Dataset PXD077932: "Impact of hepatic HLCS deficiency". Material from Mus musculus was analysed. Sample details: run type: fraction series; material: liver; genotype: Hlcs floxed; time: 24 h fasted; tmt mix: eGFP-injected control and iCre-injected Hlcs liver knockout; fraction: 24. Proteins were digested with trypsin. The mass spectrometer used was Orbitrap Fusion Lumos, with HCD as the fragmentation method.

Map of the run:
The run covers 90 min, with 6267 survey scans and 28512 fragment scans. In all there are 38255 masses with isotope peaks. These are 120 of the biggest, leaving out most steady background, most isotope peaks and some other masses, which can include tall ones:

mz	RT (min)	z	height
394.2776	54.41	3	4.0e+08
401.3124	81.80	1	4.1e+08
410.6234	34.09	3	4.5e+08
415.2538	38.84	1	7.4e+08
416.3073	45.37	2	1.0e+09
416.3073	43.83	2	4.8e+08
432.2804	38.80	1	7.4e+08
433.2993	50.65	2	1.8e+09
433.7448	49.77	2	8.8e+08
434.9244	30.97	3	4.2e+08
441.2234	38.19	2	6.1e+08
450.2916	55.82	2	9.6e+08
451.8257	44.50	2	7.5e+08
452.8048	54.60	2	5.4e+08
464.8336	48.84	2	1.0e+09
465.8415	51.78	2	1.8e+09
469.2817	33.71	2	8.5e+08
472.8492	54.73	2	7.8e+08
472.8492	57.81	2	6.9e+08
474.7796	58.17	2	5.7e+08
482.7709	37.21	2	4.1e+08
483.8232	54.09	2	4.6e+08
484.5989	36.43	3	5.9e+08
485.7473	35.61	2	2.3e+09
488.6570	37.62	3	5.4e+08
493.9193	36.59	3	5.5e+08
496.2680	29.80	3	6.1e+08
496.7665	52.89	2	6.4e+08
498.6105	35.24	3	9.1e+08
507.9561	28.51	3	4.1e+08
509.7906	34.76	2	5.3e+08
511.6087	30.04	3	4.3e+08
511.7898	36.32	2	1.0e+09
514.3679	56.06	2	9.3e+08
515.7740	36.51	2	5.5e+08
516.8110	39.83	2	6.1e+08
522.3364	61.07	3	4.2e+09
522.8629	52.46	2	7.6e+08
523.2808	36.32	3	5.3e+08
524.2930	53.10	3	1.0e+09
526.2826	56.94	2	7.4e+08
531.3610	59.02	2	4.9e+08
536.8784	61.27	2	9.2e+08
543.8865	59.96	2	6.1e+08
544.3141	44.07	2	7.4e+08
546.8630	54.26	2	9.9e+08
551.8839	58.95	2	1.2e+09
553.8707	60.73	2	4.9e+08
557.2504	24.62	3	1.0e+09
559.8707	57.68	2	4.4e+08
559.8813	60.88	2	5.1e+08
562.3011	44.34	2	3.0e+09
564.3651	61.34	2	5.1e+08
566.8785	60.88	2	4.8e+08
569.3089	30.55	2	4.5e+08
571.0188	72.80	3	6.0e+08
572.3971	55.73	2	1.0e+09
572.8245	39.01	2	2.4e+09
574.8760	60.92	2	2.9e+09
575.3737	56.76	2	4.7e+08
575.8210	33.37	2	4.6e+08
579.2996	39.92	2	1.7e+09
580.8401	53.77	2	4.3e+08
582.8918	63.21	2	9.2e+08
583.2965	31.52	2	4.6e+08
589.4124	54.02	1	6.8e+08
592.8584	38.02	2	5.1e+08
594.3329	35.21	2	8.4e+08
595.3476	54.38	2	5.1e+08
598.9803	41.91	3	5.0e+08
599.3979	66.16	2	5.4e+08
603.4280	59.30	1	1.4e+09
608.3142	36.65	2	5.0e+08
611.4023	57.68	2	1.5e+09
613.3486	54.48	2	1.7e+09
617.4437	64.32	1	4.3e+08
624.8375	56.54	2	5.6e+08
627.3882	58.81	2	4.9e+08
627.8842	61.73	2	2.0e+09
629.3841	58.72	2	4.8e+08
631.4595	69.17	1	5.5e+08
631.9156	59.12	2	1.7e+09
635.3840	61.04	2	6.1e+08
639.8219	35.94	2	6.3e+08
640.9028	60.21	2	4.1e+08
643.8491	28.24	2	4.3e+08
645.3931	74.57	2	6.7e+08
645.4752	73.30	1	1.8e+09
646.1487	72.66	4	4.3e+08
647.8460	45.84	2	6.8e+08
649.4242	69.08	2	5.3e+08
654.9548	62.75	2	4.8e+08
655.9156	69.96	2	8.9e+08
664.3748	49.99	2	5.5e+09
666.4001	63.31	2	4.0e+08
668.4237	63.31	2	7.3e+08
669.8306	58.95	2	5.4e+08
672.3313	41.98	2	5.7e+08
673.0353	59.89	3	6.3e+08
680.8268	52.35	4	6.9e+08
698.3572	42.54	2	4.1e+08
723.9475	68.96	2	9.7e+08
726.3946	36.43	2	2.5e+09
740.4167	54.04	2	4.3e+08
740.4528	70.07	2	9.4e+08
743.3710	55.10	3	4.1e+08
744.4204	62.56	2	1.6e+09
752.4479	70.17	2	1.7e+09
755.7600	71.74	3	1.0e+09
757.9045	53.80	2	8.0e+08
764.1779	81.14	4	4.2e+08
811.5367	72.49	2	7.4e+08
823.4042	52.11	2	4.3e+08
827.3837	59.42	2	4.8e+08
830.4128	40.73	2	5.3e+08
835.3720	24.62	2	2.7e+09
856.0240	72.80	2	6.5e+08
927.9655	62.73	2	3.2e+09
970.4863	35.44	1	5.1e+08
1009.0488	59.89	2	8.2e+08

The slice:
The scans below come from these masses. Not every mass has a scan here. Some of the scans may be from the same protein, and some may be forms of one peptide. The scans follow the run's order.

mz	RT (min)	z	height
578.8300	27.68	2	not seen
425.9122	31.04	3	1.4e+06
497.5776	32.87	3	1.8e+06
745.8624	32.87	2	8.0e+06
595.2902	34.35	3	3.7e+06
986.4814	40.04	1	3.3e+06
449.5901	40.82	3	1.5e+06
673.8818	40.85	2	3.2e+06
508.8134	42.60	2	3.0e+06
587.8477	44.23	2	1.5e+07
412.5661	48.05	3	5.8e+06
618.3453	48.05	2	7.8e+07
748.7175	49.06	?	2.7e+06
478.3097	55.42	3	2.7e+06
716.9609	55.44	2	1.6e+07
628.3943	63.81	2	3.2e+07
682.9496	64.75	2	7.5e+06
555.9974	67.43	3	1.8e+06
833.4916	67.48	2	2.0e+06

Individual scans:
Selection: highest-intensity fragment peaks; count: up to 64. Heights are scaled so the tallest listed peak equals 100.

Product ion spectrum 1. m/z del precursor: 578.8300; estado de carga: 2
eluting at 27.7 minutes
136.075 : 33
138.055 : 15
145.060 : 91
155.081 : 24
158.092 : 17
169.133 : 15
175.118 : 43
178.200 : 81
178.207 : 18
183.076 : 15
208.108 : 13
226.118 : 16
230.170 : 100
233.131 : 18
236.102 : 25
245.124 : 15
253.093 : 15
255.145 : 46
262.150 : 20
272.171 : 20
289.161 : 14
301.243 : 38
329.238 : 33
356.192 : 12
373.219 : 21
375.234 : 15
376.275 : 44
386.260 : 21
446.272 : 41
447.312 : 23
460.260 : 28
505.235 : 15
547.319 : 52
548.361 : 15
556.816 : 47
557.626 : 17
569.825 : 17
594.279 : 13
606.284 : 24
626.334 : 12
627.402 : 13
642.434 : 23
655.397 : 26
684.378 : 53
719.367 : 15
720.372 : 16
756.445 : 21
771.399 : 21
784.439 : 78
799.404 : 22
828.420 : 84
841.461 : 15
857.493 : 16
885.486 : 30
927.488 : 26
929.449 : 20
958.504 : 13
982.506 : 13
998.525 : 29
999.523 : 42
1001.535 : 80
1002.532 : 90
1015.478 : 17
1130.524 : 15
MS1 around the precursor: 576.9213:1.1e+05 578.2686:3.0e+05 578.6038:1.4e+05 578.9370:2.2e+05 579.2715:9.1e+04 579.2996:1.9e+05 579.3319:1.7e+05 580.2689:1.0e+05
Identified fragments:
ion	m/z
cleaved tag	230.170
y8+	828.420
b6+	784.439
y2-NH3+	255.145
y1+	175.118
a1+	301.243
b1+	329.238
b7+	885.486
b5+	655.397
a6+	756.445
y3+	373.219
b2+	386.260
y7+	771.399
y2+	272.171
y1-NH3+	158.092
parent-H2O++	569.825
a7+	857.493
a5+	627.402
y3-NH3+	356.192
Match: [TMT6plex]-VGPTAETPR [almost certain, 99%]
From: Coagulation factor X (F10, O88947)

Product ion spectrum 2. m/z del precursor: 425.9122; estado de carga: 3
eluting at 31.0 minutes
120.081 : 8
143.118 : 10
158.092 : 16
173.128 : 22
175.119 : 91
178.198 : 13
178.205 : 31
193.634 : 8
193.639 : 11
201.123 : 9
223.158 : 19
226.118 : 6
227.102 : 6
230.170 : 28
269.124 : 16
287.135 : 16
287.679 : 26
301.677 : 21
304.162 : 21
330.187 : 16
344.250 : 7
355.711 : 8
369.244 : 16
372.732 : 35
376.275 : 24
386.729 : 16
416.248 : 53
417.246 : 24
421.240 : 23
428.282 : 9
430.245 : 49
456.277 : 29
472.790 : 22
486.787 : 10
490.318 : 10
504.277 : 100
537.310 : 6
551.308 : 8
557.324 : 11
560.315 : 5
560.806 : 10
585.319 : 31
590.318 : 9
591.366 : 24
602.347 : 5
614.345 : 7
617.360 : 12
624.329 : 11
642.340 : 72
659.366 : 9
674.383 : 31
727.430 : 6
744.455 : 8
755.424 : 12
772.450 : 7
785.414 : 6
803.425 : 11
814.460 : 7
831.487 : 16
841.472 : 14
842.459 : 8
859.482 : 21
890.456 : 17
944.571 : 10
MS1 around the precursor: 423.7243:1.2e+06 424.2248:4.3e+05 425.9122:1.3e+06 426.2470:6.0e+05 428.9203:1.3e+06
Identified fragments:
ion	m/z
y4+	504.277
y1+	175.119
b4-NH3+	642.340
b6++	430.245
y6+	674.383
b3-NH3+	585.319
b2-NH3+	456.277
cleaved tag	230.170
y3+	417.246
b6-H2O++	421.240
internal LS-CO	173.128
y2+	304.162
b3++	301.677
b6+	859.482
y8+	890.456
b5++	386.729
a6+	831.487
y2-NH3+	287.135
y1-NH3+	158.092
b4++	330.187
b6-H2O+	841.472
y5+	617.360
b5-NH3+	755.424
b1++	193.639
y7+	803.425
b7++	486.787
b4+	659.366
internal LS	201.123
a5+	744.455
b6-NH3+	842.459
b8++	551.308
b5+	772.450
y7-H2O+	785.414
b3+	602.347
Match: [TMT6plex]-RSEGLSLER [almost certain, 99%]
From: Hepatoma-derived growth factor-related protein 2 (Hdgfl2, Q3UMU9)

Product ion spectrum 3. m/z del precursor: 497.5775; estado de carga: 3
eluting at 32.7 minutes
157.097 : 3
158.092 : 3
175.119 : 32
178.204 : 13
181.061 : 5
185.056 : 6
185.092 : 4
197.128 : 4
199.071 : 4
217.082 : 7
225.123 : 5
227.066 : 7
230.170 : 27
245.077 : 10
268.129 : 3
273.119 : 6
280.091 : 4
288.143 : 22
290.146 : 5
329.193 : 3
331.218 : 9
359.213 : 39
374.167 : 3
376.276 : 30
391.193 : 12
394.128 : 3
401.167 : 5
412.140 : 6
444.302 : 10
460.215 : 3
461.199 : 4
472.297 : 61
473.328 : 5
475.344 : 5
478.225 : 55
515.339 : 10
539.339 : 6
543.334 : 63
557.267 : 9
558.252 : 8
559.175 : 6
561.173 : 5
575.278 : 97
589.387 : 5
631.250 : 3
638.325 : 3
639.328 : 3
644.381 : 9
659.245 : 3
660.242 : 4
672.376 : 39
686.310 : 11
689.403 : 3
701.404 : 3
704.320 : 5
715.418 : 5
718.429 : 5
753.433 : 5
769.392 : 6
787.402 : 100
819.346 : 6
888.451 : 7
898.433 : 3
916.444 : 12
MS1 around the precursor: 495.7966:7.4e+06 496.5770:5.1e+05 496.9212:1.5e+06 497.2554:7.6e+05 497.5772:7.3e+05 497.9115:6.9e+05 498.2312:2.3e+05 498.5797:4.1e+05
Identified fragments:
ion	m/z
b5+	787.402
y5+	575.278
b3+	543.334
b2+	472.297
y4+	478.225
b1+	359.213
b4+	672.376
y1+	175.119
cleaved tag	230.170
y5++	288.143
y3+	391.193
b6+	916.444
y6-H2O+	686.310
a2+	444.302
internal ED	245.077
a3+	515.339
y5-H2O+	557.267
a4+	644.381
a1+	331.218
y5-NH3+	558.252
internal ED-H2O	227.066
a6+	888.451
internal TD	217.082
y2-NH3+	273.119
y7+	819.346
b5-H2O+	769.392
y2+	290.146
internal PSTD	401.167
y6+	704.320
internal PS	185.092
y4-NH3+	461.199
internal TD-H2O	199.071
internal PS-CO	157.097
y4-H2O+	460.215
b6-H2O+	898.433
y3-NH3+	374.167
y1-NH3+	158.092
Match: [TMT6plex]-ELAEDEPSTDR [almost certain, 99%]
From: Hepatoma-derived growth factor-related protein 2 (Hdgfl2, Q3UMU9)

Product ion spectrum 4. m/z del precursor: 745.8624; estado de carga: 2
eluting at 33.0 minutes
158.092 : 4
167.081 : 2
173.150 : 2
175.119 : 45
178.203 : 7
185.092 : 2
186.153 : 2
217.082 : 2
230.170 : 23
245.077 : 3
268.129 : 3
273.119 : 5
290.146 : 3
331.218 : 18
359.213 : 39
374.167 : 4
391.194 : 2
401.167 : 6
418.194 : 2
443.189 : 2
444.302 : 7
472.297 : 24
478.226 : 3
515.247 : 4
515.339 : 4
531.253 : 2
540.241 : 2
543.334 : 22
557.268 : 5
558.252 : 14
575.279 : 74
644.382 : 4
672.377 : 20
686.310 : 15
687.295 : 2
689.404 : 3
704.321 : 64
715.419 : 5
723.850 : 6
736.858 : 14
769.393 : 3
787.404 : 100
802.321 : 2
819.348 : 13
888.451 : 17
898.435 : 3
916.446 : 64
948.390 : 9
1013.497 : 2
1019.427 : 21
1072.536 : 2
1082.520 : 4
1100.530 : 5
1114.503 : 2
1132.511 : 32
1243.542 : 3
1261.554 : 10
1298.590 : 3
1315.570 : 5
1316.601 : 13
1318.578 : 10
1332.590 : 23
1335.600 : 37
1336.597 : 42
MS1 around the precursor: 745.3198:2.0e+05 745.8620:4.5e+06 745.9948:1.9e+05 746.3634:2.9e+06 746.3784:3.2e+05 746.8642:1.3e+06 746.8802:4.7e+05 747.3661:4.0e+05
The same neutral mass as scan 3, in a different charge state and at about the same time. The peaks in common include that scan's b6+, y1+, y2+, y3+, y4+, y5+, y6+ and y7+.
Identified fragments:
ion	m/z
b5+	787.404
y5+	575.279
b6+	916.446
y6+	704.321
y1+	175.119
b1+	359.213
y10+	1132.511
b2+	472.297
cleaved tag	230.170
b3+	543.334
y9+	1019.427
b4+	672.377
a1+	331.218
a6+	888.451
y6-H2O+	686.310
y5-NH3+	558.252
parent-H2O++	736.858
b10+	1316.601
y7+	819.348
y8+	948.390
a2+	444.302
internal PSTD	401.167
y2-NH3+	273.119
b8+	1100.530
y5-H2O+	557.268
y1-NH3+	158.092
a4+	644.382
y3-NH3+	374.167
b8-H2O+	1082.520
a3+	515.339
b6-H2O+	898.435
y2+	290.146
y4+	478.226
internal ED	245.077
b10-H2O+	1298.590
b5-H2O+	769.393
y3+	391.194
b7+	1013.497
internal PS	185.092
internal TD	217.082
internal PS-H2O	167.081
a8+	1072.536
y10-H2O+	1114.503
y6-NH3+	687.295
y7-NH3+	802.321
Match: [TMT6plex]-ELAEDEPSTDR [almost certain, 99%]
From: Hepatoma-derived growth factor-related protein 2 (Hdgfl2, Q3UMU9)

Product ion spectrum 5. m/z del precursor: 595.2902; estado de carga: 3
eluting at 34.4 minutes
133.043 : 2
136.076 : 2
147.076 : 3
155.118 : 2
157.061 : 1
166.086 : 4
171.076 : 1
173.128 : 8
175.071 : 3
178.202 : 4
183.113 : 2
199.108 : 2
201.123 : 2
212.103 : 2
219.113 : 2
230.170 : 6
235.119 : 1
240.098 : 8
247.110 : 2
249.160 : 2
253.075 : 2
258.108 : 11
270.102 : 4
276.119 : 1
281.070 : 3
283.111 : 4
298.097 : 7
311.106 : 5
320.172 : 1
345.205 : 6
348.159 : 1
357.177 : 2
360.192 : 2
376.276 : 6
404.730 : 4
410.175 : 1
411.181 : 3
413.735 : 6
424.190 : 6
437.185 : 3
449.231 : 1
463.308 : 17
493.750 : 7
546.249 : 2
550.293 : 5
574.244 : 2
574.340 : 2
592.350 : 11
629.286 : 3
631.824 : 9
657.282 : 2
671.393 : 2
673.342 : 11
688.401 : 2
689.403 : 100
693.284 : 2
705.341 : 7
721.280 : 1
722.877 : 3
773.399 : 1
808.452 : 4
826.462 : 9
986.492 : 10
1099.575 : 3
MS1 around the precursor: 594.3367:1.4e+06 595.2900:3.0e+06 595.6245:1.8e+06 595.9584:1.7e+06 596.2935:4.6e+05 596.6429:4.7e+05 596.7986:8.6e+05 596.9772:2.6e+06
Identified fragments:
ion	m/z
y4+	689.403
y2+	463.308
b3-H2O+	258.108
y3+	592.350
y9-CH4SO++	673.342
y6+	986.492
y5+	826.462
y8++	631.824
internal TV-CO	173.128
internal C[Carbamidomethyl]H	298.097
y6++	493.750
y9++	705.341
y4++	345.205
y5++	413.735
y1+	376.276
internal M[Oxidation]YI	424.190
cleaved tag	230.170
y7++	550.293
internal M[Oxidation]Y	311.106
y5-H2O++	404.730
internal M[Oxidation]Y-CO	283.111
internal C[Carbamidomethyl]H-CO	270.102
y5-H2O+	808.452
y7+	1099.575
a2+	147.076
internal IC[Carbamidomethyl]H	411.181
internal YIC[Carbamidomethyl]	437.185
b2+	175.071
internal VM[Oxidation]	247.110
internal TV-H2O	183.113
immonium Y	136.076
b4-H2O+	357.177
y4-H2O+	671.393
internal YIC[Carbamidomethyl]H	574.244
y3-H2O+	574.340
internal TV	201.123
immonium C(cam)	133.043
internal VM[Oxidation]Y	410.175
b2-H2O+	157.061
internal TVM[Oxidation]	348.159
internal HP	235.119
b3+	276.119
Match: SSTVM[Oxidation]YIC[Carbamidomethyl]HPESK[TMT6plex] [almost certain, 99%]
From: Endoplasmic reticulum lectin 1 (Erlec1, Q8VEH8)

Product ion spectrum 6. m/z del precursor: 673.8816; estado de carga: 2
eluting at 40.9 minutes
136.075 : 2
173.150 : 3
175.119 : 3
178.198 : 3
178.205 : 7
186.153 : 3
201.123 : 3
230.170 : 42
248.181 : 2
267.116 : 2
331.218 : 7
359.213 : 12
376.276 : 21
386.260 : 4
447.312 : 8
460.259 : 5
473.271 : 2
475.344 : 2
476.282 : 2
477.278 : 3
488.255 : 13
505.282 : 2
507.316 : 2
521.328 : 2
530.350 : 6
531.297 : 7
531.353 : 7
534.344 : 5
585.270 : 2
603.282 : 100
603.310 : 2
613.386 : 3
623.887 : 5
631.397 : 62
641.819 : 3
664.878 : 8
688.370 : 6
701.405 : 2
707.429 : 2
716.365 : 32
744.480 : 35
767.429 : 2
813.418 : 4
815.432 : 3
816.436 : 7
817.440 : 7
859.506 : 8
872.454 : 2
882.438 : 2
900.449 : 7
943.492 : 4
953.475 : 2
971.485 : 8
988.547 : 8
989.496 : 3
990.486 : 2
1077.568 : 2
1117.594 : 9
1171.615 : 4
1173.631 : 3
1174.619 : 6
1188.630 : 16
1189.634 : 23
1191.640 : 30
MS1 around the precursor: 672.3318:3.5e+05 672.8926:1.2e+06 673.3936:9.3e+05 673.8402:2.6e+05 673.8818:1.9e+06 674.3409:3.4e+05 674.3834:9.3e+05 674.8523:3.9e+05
Identified fragments:
ion	m/z
b3+	603.282
y4+	631.397
cleaved tag	230.170
y5+	744.480
b4+	716.365
y1+	376.276
b2+	488.255
b1+	359.213
b7+	971.485
y6+	859.506
y2+	447.312
parent-H2O++	664.878
y7+	988.547
a1+	331.218
b6+	900.449
a4+	688.370
a2+	460.259
y3+	534.344
b5+	813.418
a7+	943.492
y4-H2O+	613.386
b6-H2O+	882.438
b7-H2O+	953.475
a6+	872.454
b3-H2O+	585.270
Match: [TMT6plex]-EEDLPSAK[TMT6plex] [almost certain, 99%]
From: Endoplasmic reticulum lectin 1 (Erlec1, Q8VEH8)

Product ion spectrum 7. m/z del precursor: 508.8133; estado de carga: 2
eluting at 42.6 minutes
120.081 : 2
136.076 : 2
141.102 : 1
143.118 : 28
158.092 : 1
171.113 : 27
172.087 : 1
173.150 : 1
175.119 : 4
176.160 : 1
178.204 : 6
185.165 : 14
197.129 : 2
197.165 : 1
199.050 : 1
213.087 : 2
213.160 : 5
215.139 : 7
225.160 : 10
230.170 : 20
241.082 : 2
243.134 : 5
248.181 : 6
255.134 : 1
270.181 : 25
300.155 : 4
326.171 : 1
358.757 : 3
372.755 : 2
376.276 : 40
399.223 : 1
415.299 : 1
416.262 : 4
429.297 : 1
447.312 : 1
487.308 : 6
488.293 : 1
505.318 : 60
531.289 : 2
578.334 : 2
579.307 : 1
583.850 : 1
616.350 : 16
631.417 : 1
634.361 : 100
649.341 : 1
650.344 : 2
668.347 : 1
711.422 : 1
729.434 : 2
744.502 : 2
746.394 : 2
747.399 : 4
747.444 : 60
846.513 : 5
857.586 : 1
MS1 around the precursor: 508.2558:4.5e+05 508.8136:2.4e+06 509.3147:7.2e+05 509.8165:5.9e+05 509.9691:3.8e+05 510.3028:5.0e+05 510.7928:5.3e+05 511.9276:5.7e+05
Identified fragments:
ion	m/z
y3+	634.361
y4+	747.444
y2+	505.318
y1+	376.276
a2+	143.118
b2+	171.113
b3+	270.181
cleaved tag	230.170
y3-H2O+	616.350
internal LV-CO	185.165
internal IE-CO	215.139
y2-H2O+	487.308
internal IE	243.134
internal LV	213.160
y5+	846.513
y4-H2O+	729.434
y2-NH3+	488.293
Match: GLVIEEK[TMT6plex] [almost certain, 98%]
From: Phosphopantothenate--cysteine ligase (Ppcs, Q8VDG5)

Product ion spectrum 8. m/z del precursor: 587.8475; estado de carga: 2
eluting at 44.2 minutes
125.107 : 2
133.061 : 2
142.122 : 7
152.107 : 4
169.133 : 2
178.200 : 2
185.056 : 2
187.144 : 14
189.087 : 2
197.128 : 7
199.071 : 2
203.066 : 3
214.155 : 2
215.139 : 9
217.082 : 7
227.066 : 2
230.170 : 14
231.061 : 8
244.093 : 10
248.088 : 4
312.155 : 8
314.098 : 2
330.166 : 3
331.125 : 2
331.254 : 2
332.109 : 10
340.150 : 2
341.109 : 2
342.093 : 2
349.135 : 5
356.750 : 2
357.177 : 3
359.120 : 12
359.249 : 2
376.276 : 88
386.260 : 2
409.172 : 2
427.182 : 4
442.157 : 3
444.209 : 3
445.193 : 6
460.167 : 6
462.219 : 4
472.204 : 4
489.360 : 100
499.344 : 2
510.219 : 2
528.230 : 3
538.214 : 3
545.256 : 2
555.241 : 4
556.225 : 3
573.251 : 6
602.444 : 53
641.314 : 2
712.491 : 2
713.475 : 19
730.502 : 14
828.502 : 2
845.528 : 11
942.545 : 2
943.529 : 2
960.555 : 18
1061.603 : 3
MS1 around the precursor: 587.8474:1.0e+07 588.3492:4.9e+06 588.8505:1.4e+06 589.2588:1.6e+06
Identified fragments:
ion	m/z
y2+	489.360
y1+	376.276
y3+	602.444
y4-NH3+	713.475
y6+	960.555
y4+	730.502
a2+	187.144
cleaved tag	230.170
internal DDQ	359.120
y5+	845.528
internal DQ	244.093
internal TDD	332.109
b2+	215.139
b3-H2O+	312.155
internal DD	231.061
b2-H2O+	197.128
internal TD	217.082
internal TDDQ	460.167
b4+	445.193
b5+	573.251
b4-H2O+	427.182
internal DDQL	472.204
b5-H2O+	555.241
y7+	1061.603
b3+	330.166
b5-NH3+	556.225
internal DD-CO	203.066
internal DQL	357.177
y4-H2O+	712.491
a5+	545.256
internal TDD-H2O	314.098
y6-NH3+	943.529
internal TD-CO	189.087
y1-NH3+	359.249
internal TD-H2O	199.071
y6-H2O+	942.545
y5-NH3+	828.502
Match: LTDDQLIK[TMT6plex] [almost certain, 99%]
From: Endoplasmic reticulum lectin 1 (Erlec1, Q8VEH8)

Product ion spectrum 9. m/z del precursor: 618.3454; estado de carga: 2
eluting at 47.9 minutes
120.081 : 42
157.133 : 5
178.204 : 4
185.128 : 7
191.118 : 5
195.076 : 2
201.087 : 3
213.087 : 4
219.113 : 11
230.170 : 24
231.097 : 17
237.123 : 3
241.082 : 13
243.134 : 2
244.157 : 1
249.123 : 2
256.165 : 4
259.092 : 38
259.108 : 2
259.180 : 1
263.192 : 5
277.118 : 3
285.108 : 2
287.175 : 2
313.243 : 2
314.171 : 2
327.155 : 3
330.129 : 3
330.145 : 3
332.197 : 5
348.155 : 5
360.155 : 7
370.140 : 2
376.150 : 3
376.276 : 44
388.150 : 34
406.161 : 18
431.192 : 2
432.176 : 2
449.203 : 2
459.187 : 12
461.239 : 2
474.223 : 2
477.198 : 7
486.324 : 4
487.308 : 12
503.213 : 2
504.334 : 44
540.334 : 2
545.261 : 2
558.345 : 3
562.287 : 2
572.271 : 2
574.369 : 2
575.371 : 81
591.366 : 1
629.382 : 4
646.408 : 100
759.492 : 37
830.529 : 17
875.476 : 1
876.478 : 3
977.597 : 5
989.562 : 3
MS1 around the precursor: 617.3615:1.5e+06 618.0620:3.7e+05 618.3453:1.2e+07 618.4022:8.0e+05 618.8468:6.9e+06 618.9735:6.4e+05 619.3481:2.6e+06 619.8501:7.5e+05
Identified fragments:
ion	m/z
y4+	646.408
y3+	575.371
y2+	504.334
y1+	376.276
immonium F	120.081
b2+	259.092
y5+	759.492
b3-H2O+	388.150
cleaved tag	230.170
b3+	406.161
y6+	830.529
a2+	231.097
b2-H2O+	241.082
b4-H2O+	459.187
y2-NH3+	487.308
internal FA	219.113
b4+	477.198
internal AL	185.128
internal FA-CO	191.118
internal EFA	348.155
internal AL-CO	157.133
y7+	977.597
internal FAL	332.197
y4-NH3+	629.382
y2-H2O+	486.324
internal ALA	256.165
internal EF	277.118
y3-NH3+	558.345
internal EFA-H2O	330.145
internal EF-H2O	259.108
a4+	449.203
internal EFAL	461.239
internal EF-CO	249.123
b5-H2O+	572.271
Match: EEFALAAQK[TMT6plex] [almost certain, 99%]
From: Electrogenic aspartate/glutamate antiporter SLC25A13, mitochondrial (Slc25a13, Q9QXX4)

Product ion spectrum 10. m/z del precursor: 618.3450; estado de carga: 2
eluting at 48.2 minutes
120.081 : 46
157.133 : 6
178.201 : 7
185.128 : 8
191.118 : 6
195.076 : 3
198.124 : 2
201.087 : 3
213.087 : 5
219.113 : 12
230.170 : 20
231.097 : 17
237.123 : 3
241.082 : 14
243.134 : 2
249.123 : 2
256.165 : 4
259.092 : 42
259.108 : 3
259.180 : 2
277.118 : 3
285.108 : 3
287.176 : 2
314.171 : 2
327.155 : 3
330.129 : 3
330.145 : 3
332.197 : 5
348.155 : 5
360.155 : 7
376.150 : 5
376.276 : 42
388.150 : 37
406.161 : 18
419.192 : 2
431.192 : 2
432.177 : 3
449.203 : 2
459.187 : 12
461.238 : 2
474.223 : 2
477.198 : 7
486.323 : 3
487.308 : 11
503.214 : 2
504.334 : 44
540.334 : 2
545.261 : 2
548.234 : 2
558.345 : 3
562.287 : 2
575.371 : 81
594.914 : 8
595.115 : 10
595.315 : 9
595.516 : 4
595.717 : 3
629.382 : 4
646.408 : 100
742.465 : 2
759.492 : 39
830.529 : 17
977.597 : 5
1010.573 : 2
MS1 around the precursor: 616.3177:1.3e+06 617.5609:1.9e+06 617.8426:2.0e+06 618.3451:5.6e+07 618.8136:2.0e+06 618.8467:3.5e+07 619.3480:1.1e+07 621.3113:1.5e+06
Same precursor as scan 9 and at about the same time. The peaks in common include that scan's b4+, y1+, y2+, y3+, y4+, y5+, y6+ and y7+.
Identified fragments:
ion	m/z
y4+	646.408
y3+	575.371
immonium F	120.081
y2+	504.334
b2+	259.092
y1+	376.276
y5+	759.492
b3-H2O+	388.150
cleaved tag	230.170
b3+	406.161
y6+	830.529
a2+	231.097
b2-H2O+	241.082
internal FA	219.113
b4-H2O+	459.187
y2-NH3+	487.308
internal AL	185.128
b4+	477.198
internal AL-CO	157.133
internal FA-CO	191.118
internal EFA	348.155
internal FAL	332.197
y7+	977.597
y4-NH3+	629.382
internal ALA	256.165
y3-NH3+	558.345
y2-H2O+	486.323
internal EF	277.118
internal EF-H2O	259.108
internal EFA-H2O	330.145
a4+	449.203
y5-NH3+	742.465
internal EF-CO	249.123
internal EFAL	461.238
Match: EEFALAAQK[TMT6plex] [almost certain, 99%]
From: Electrogenic aspartate/glutamate antiporter SLC25A13, mitochondrial (Slc25a13, Q9QXX4)

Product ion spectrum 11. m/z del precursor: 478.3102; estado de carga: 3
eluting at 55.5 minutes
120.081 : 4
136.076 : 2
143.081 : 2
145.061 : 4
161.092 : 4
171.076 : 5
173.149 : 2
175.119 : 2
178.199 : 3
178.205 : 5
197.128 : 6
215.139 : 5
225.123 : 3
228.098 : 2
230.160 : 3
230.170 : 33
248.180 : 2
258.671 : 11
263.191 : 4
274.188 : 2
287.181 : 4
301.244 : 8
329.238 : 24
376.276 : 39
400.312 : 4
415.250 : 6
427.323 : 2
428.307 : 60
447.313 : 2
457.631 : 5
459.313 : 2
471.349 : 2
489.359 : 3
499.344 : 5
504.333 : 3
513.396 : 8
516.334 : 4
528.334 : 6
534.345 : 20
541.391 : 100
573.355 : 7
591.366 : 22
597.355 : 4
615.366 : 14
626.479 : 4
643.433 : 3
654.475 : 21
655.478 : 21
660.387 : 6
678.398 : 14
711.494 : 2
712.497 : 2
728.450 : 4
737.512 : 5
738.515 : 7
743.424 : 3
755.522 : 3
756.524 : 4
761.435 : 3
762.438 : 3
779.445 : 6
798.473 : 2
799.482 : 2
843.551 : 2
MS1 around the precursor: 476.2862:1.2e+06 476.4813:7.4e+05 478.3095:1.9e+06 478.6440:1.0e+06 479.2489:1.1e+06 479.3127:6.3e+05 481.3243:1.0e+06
Identified fragments:
ion	m/z
b3+	541.391
b2+	428.307
y1+	376.276
cleaved tag	230.170
b1+	329.238
y4+	591.366
b4+	654.475
y3+	534.345
y5+	678.398
y3-H2O++	258.671
a1+	301.244
a3+	513.396
y4-H2O+	573.355
internal IT-H2O	197.128
y5-H2O+	660.387
y6+	779.445
b5-H2O+	737.512
internal IT	215.139
y3-H2O+	516.334
a2+	400.312
internal SG	145.061
y4-H2O++	287.181
a4+	626.479
y2-H2O++	230.160
b5+	755.522
y6-H2O+	761.435
y2-H2O+	459.313
Match: [TMT6plex]-VVLITSGGTK[TMT6plex] [almost certain, 99%]
From: Phosphopantothenate--cysteine ligase (Ppcs, Q8VDG5)

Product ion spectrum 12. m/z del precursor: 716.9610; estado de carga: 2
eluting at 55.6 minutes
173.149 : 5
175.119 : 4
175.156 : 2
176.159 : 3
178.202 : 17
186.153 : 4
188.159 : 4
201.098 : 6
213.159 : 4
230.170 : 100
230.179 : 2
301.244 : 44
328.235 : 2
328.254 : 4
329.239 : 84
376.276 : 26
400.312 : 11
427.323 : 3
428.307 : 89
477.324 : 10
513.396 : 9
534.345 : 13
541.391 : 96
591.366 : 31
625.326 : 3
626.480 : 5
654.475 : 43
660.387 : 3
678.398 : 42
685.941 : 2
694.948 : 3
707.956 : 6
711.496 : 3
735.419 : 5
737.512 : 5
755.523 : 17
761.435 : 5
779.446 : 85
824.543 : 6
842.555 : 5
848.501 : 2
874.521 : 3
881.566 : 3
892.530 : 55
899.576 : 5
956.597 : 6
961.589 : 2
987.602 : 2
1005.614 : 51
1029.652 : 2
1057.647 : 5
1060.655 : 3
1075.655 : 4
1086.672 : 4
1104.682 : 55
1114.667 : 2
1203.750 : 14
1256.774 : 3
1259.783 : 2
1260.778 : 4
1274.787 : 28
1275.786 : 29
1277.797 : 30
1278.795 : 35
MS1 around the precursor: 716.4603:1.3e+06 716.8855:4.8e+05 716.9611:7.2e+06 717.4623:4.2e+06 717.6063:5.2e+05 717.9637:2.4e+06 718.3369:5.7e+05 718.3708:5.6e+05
The same neutral mass as scan 11, at another charge and at about the same time. Shared peaks include scan 11's b3+, b4+, b5+, y1+, y3+, y4+, y5+ and y6+.
Identified fragments:
ion	m/z
cleaved tag	230.170
b3+	541.391
b2+	428.307
y6+	779.446
b1+	329.239
y9+	1104.682
y7+	892.530
y8+	1005.614
a1+	301.244
b4+	654.475
y5+	678.398
y4+	591.366
y1+	376.276
b5+	755.523
y3+	534.345
a2+	400.312
y2+	477.324
a3+	513.396
b6-H2O+	824.543
parent-H2O++	707.956
b8+	956.597
y6-H2O+	761.435
b6+	842.555
b9+	1057.647
a4+	626.480
b7+	899.576
b5-H2O+	737.512
y9-H2O+	1086.672
internal VL	213.159
y7-H2O+	874.521
b7-H2O+	881.566
y5-H2O+	660.387
y8-H2O+	987.602
a9+	1029.652
Match: [TMT6plex]-VVLITSGGTK[TMT6plex] [almost certain, 99%]
From: Phosphopantothenate--cysteine ligase (Ppcs, Q8VDG5)

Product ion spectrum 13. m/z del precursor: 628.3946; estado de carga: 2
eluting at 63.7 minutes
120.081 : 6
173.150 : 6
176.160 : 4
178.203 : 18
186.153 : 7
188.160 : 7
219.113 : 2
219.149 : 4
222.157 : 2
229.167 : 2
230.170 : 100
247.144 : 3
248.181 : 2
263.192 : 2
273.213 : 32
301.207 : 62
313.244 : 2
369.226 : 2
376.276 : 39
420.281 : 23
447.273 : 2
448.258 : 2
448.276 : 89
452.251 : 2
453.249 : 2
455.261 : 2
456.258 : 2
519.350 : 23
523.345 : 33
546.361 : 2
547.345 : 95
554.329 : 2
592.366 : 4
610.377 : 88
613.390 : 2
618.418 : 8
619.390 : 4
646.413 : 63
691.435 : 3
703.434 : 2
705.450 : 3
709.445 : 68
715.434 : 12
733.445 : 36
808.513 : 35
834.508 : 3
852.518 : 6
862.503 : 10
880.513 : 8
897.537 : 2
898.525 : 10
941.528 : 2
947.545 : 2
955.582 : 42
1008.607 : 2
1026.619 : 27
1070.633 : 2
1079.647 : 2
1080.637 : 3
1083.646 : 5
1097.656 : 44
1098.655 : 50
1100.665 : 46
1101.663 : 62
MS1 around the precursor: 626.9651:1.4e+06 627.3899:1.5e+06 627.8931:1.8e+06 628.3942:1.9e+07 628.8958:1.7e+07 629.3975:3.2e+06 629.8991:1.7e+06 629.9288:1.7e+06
Identified fragments:
ion	m/z
cleaved tag	230.170
b3+	547.345
b2+	448.276
y3+	610.377
y4+	709.445
b4+	646.413
b1+	301.207
y6+	955.582
y1+	376.276
b5+	733.445
y5+	808.513
y2+	523.345
a1+	273.213
a2+	420.281
a3+	519.350
b5-H2O+	715.434
b6-H2O+	862.503
a4+	618.418
b6+	880.513
a6+	852.518
immonium F	120.081
internal FV-CO	219.149
parent-H2O++	619.390
y3-H2O+	592.366
a5+	705.450
internal FV	247.144
y4-H2O+	691.435
Match: [TMT6plex]-AFVVSFK[TMT6plex] [almost certain, 99%]
From: Phosphopantothenate--cysteine ligase (Ppcs, Q8VDG5)

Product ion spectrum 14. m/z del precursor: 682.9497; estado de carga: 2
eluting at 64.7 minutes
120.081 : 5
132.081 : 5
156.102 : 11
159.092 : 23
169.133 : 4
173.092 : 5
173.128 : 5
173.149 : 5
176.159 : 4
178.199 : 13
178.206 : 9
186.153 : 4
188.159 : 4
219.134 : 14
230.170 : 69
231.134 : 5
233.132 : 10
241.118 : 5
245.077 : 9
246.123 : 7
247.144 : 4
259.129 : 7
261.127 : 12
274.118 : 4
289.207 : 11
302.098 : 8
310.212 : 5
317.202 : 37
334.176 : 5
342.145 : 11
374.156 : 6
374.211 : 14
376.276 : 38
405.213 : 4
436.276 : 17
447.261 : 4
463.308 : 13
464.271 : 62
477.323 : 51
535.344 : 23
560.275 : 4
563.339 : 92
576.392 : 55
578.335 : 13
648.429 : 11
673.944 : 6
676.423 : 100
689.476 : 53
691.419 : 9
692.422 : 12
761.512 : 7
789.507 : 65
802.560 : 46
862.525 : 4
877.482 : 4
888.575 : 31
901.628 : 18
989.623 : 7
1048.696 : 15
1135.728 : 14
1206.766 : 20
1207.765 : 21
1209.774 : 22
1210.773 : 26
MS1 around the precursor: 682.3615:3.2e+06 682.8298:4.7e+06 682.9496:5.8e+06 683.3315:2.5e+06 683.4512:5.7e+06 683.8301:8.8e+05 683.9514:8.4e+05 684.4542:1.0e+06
Identified fragments:
ion	m/z
b4+	676.423
b3+	563.339
cleaved tag	230.170
b5+	789.507
b2+	464.271
y3+	576.392
y4+	689.476
y2+	477.323
y5+	802.560
y1+	376.276
b1+	317.202
b6+	888.575
a3+	535.344
y6+	901.628
a2+	436.276
y7+	1048.696
a1+	289.207
a4+	648.429
b7+	989.623
a5+	761.512
parent-H2O++	673.944
immonium F	120.081
internal FV	247.144
Match: [TMT6plex]-SFVIIVTK[TMT6plex] [almost certain, 99%]
From: Phosphopantothenate--cysteine ligase (Ppcs, Q8VDG5)

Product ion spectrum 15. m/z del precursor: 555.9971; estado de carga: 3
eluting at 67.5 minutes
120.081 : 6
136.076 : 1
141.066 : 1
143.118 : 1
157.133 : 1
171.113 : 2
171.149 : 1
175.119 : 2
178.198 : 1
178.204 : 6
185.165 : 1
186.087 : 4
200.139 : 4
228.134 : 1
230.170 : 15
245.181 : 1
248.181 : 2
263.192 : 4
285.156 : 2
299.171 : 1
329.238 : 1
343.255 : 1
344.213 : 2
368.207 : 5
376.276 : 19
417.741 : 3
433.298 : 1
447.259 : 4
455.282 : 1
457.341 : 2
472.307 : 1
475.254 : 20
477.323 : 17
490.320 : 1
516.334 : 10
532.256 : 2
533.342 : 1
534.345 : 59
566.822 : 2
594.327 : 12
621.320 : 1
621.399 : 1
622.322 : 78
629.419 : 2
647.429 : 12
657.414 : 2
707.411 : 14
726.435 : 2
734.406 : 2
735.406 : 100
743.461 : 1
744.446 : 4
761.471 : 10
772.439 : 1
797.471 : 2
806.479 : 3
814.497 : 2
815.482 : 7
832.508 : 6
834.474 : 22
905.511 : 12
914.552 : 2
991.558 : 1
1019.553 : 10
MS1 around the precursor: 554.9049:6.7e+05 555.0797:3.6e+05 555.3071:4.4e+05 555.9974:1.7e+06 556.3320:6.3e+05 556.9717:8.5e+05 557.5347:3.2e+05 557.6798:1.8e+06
Identified fragments:
ion	m/z
b5+	735.406
b4+	622.322
y3+	534.345
b6+	834.474
b3+	475.254
y1+	376.276
y2+	477.323
cleaved tag	230.170
a5+	707.411
b7+	905.511
a4+	594.327
y4+	647.429
y5+	761.471
y3-H2O+	516.334
b8+	1019.553
y6-NH3+	815.482
y6+	832.508
immonium F	120.081
a3+	447.259
internal NL-CO	200.139
y5-NH3+	744.446
internal AN	186.087
a6+	806.479
b2+	344.213
y4-H2O+	629.419
y6-H2O+	814.497
y7-NH3+	914.552
internal VAN	285.156
internal VA	171.113
y5-H2O+	743.461
internal NL	228.134
internal VA-CO	143.118
a8+	991.558
internal ANL	299.171
Match: [TMT6plex]-GGMFLVANLGTK[TMT6plex] [almost certain, 99%]
From: Biotinidase (Btd, Q8CIF4)

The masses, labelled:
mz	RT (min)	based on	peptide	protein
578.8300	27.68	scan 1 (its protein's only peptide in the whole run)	[TMT6plex]-VGPTAETPR	F10 (rests on one peptide)
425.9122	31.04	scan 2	[TMT6plex]-RSEGLSLER	Hdgfl2
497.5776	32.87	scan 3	[TMT6plex]-ELAEDEPSTDR	Hdgfl2
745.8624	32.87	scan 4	[TMT6plex]-ELAEDEPSTDR	Hdgfl2
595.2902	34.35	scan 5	SSTVM[Oxidation]YIC[Carbamidomethyl]HPESK[TMT6plex]	Erlec1
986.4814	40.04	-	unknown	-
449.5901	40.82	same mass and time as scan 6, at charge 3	[TMT6plex]-EEDLPSAK[TMT6plex]	Erlec1
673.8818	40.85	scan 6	[TMT6plex]-EEDLPSAK[TMT6plex]	Erlec1
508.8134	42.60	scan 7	GLVIEEK[TMT6plex]	Ppcs
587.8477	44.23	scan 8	LTDDQLIK[TMT6plex]	Erlec1
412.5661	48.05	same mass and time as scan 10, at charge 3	EEFALAAQK[TMT6plex]	Slc25a13
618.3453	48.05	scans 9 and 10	EEFALAAQK[TMT6plex]	Slc25a13
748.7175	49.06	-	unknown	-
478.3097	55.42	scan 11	[TMT6plex]-VVLITSGGTK[TMT6plex]	Ppcs
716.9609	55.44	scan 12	[TMT6plex]-VVLITSGGTK[TMT6plex]	Ppcs
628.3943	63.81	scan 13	[TMT6plex]-AFVVSFK[TMT6plex]	Ppcs
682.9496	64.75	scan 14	[TMT6plex]-SFVIIVTK[TMT6plex]	Ppcs
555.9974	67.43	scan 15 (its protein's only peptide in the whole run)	[TMT6plex]-GGMFLVANLGTK[TMT6plex]	Btd (rests on one peptide)
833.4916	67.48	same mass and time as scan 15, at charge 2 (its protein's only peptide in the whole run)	[TMT6plex]-GGMFLVANLGTK[TMT6plex]	Btd (rests on one peptide)

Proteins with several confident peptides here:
- Scans 2, 3 and 4: 2 peptides of Hepatoma-derived growth factor-related protein 2 (Hdgfl2, Q3UMU9). These scans cover residues 449-457 and 583-593 of its 669 residues.
- Scans 5, 6 and 8: 3 peptides of Endoplasmic reticulum lectin 1 (Erlec1, Q8VEH8). These scans cover residues 208-220, 293-300 and 329-336 of its 483 residues.
- Scans 7, 11, 12, 13 and 14: 4 peptides of Phosphopantothenate--cysteine ligase (Ppcs, Q8VDG5). These scans cover residues 37-46, 225-231, 265-272 and 288-294 of its 311 residues.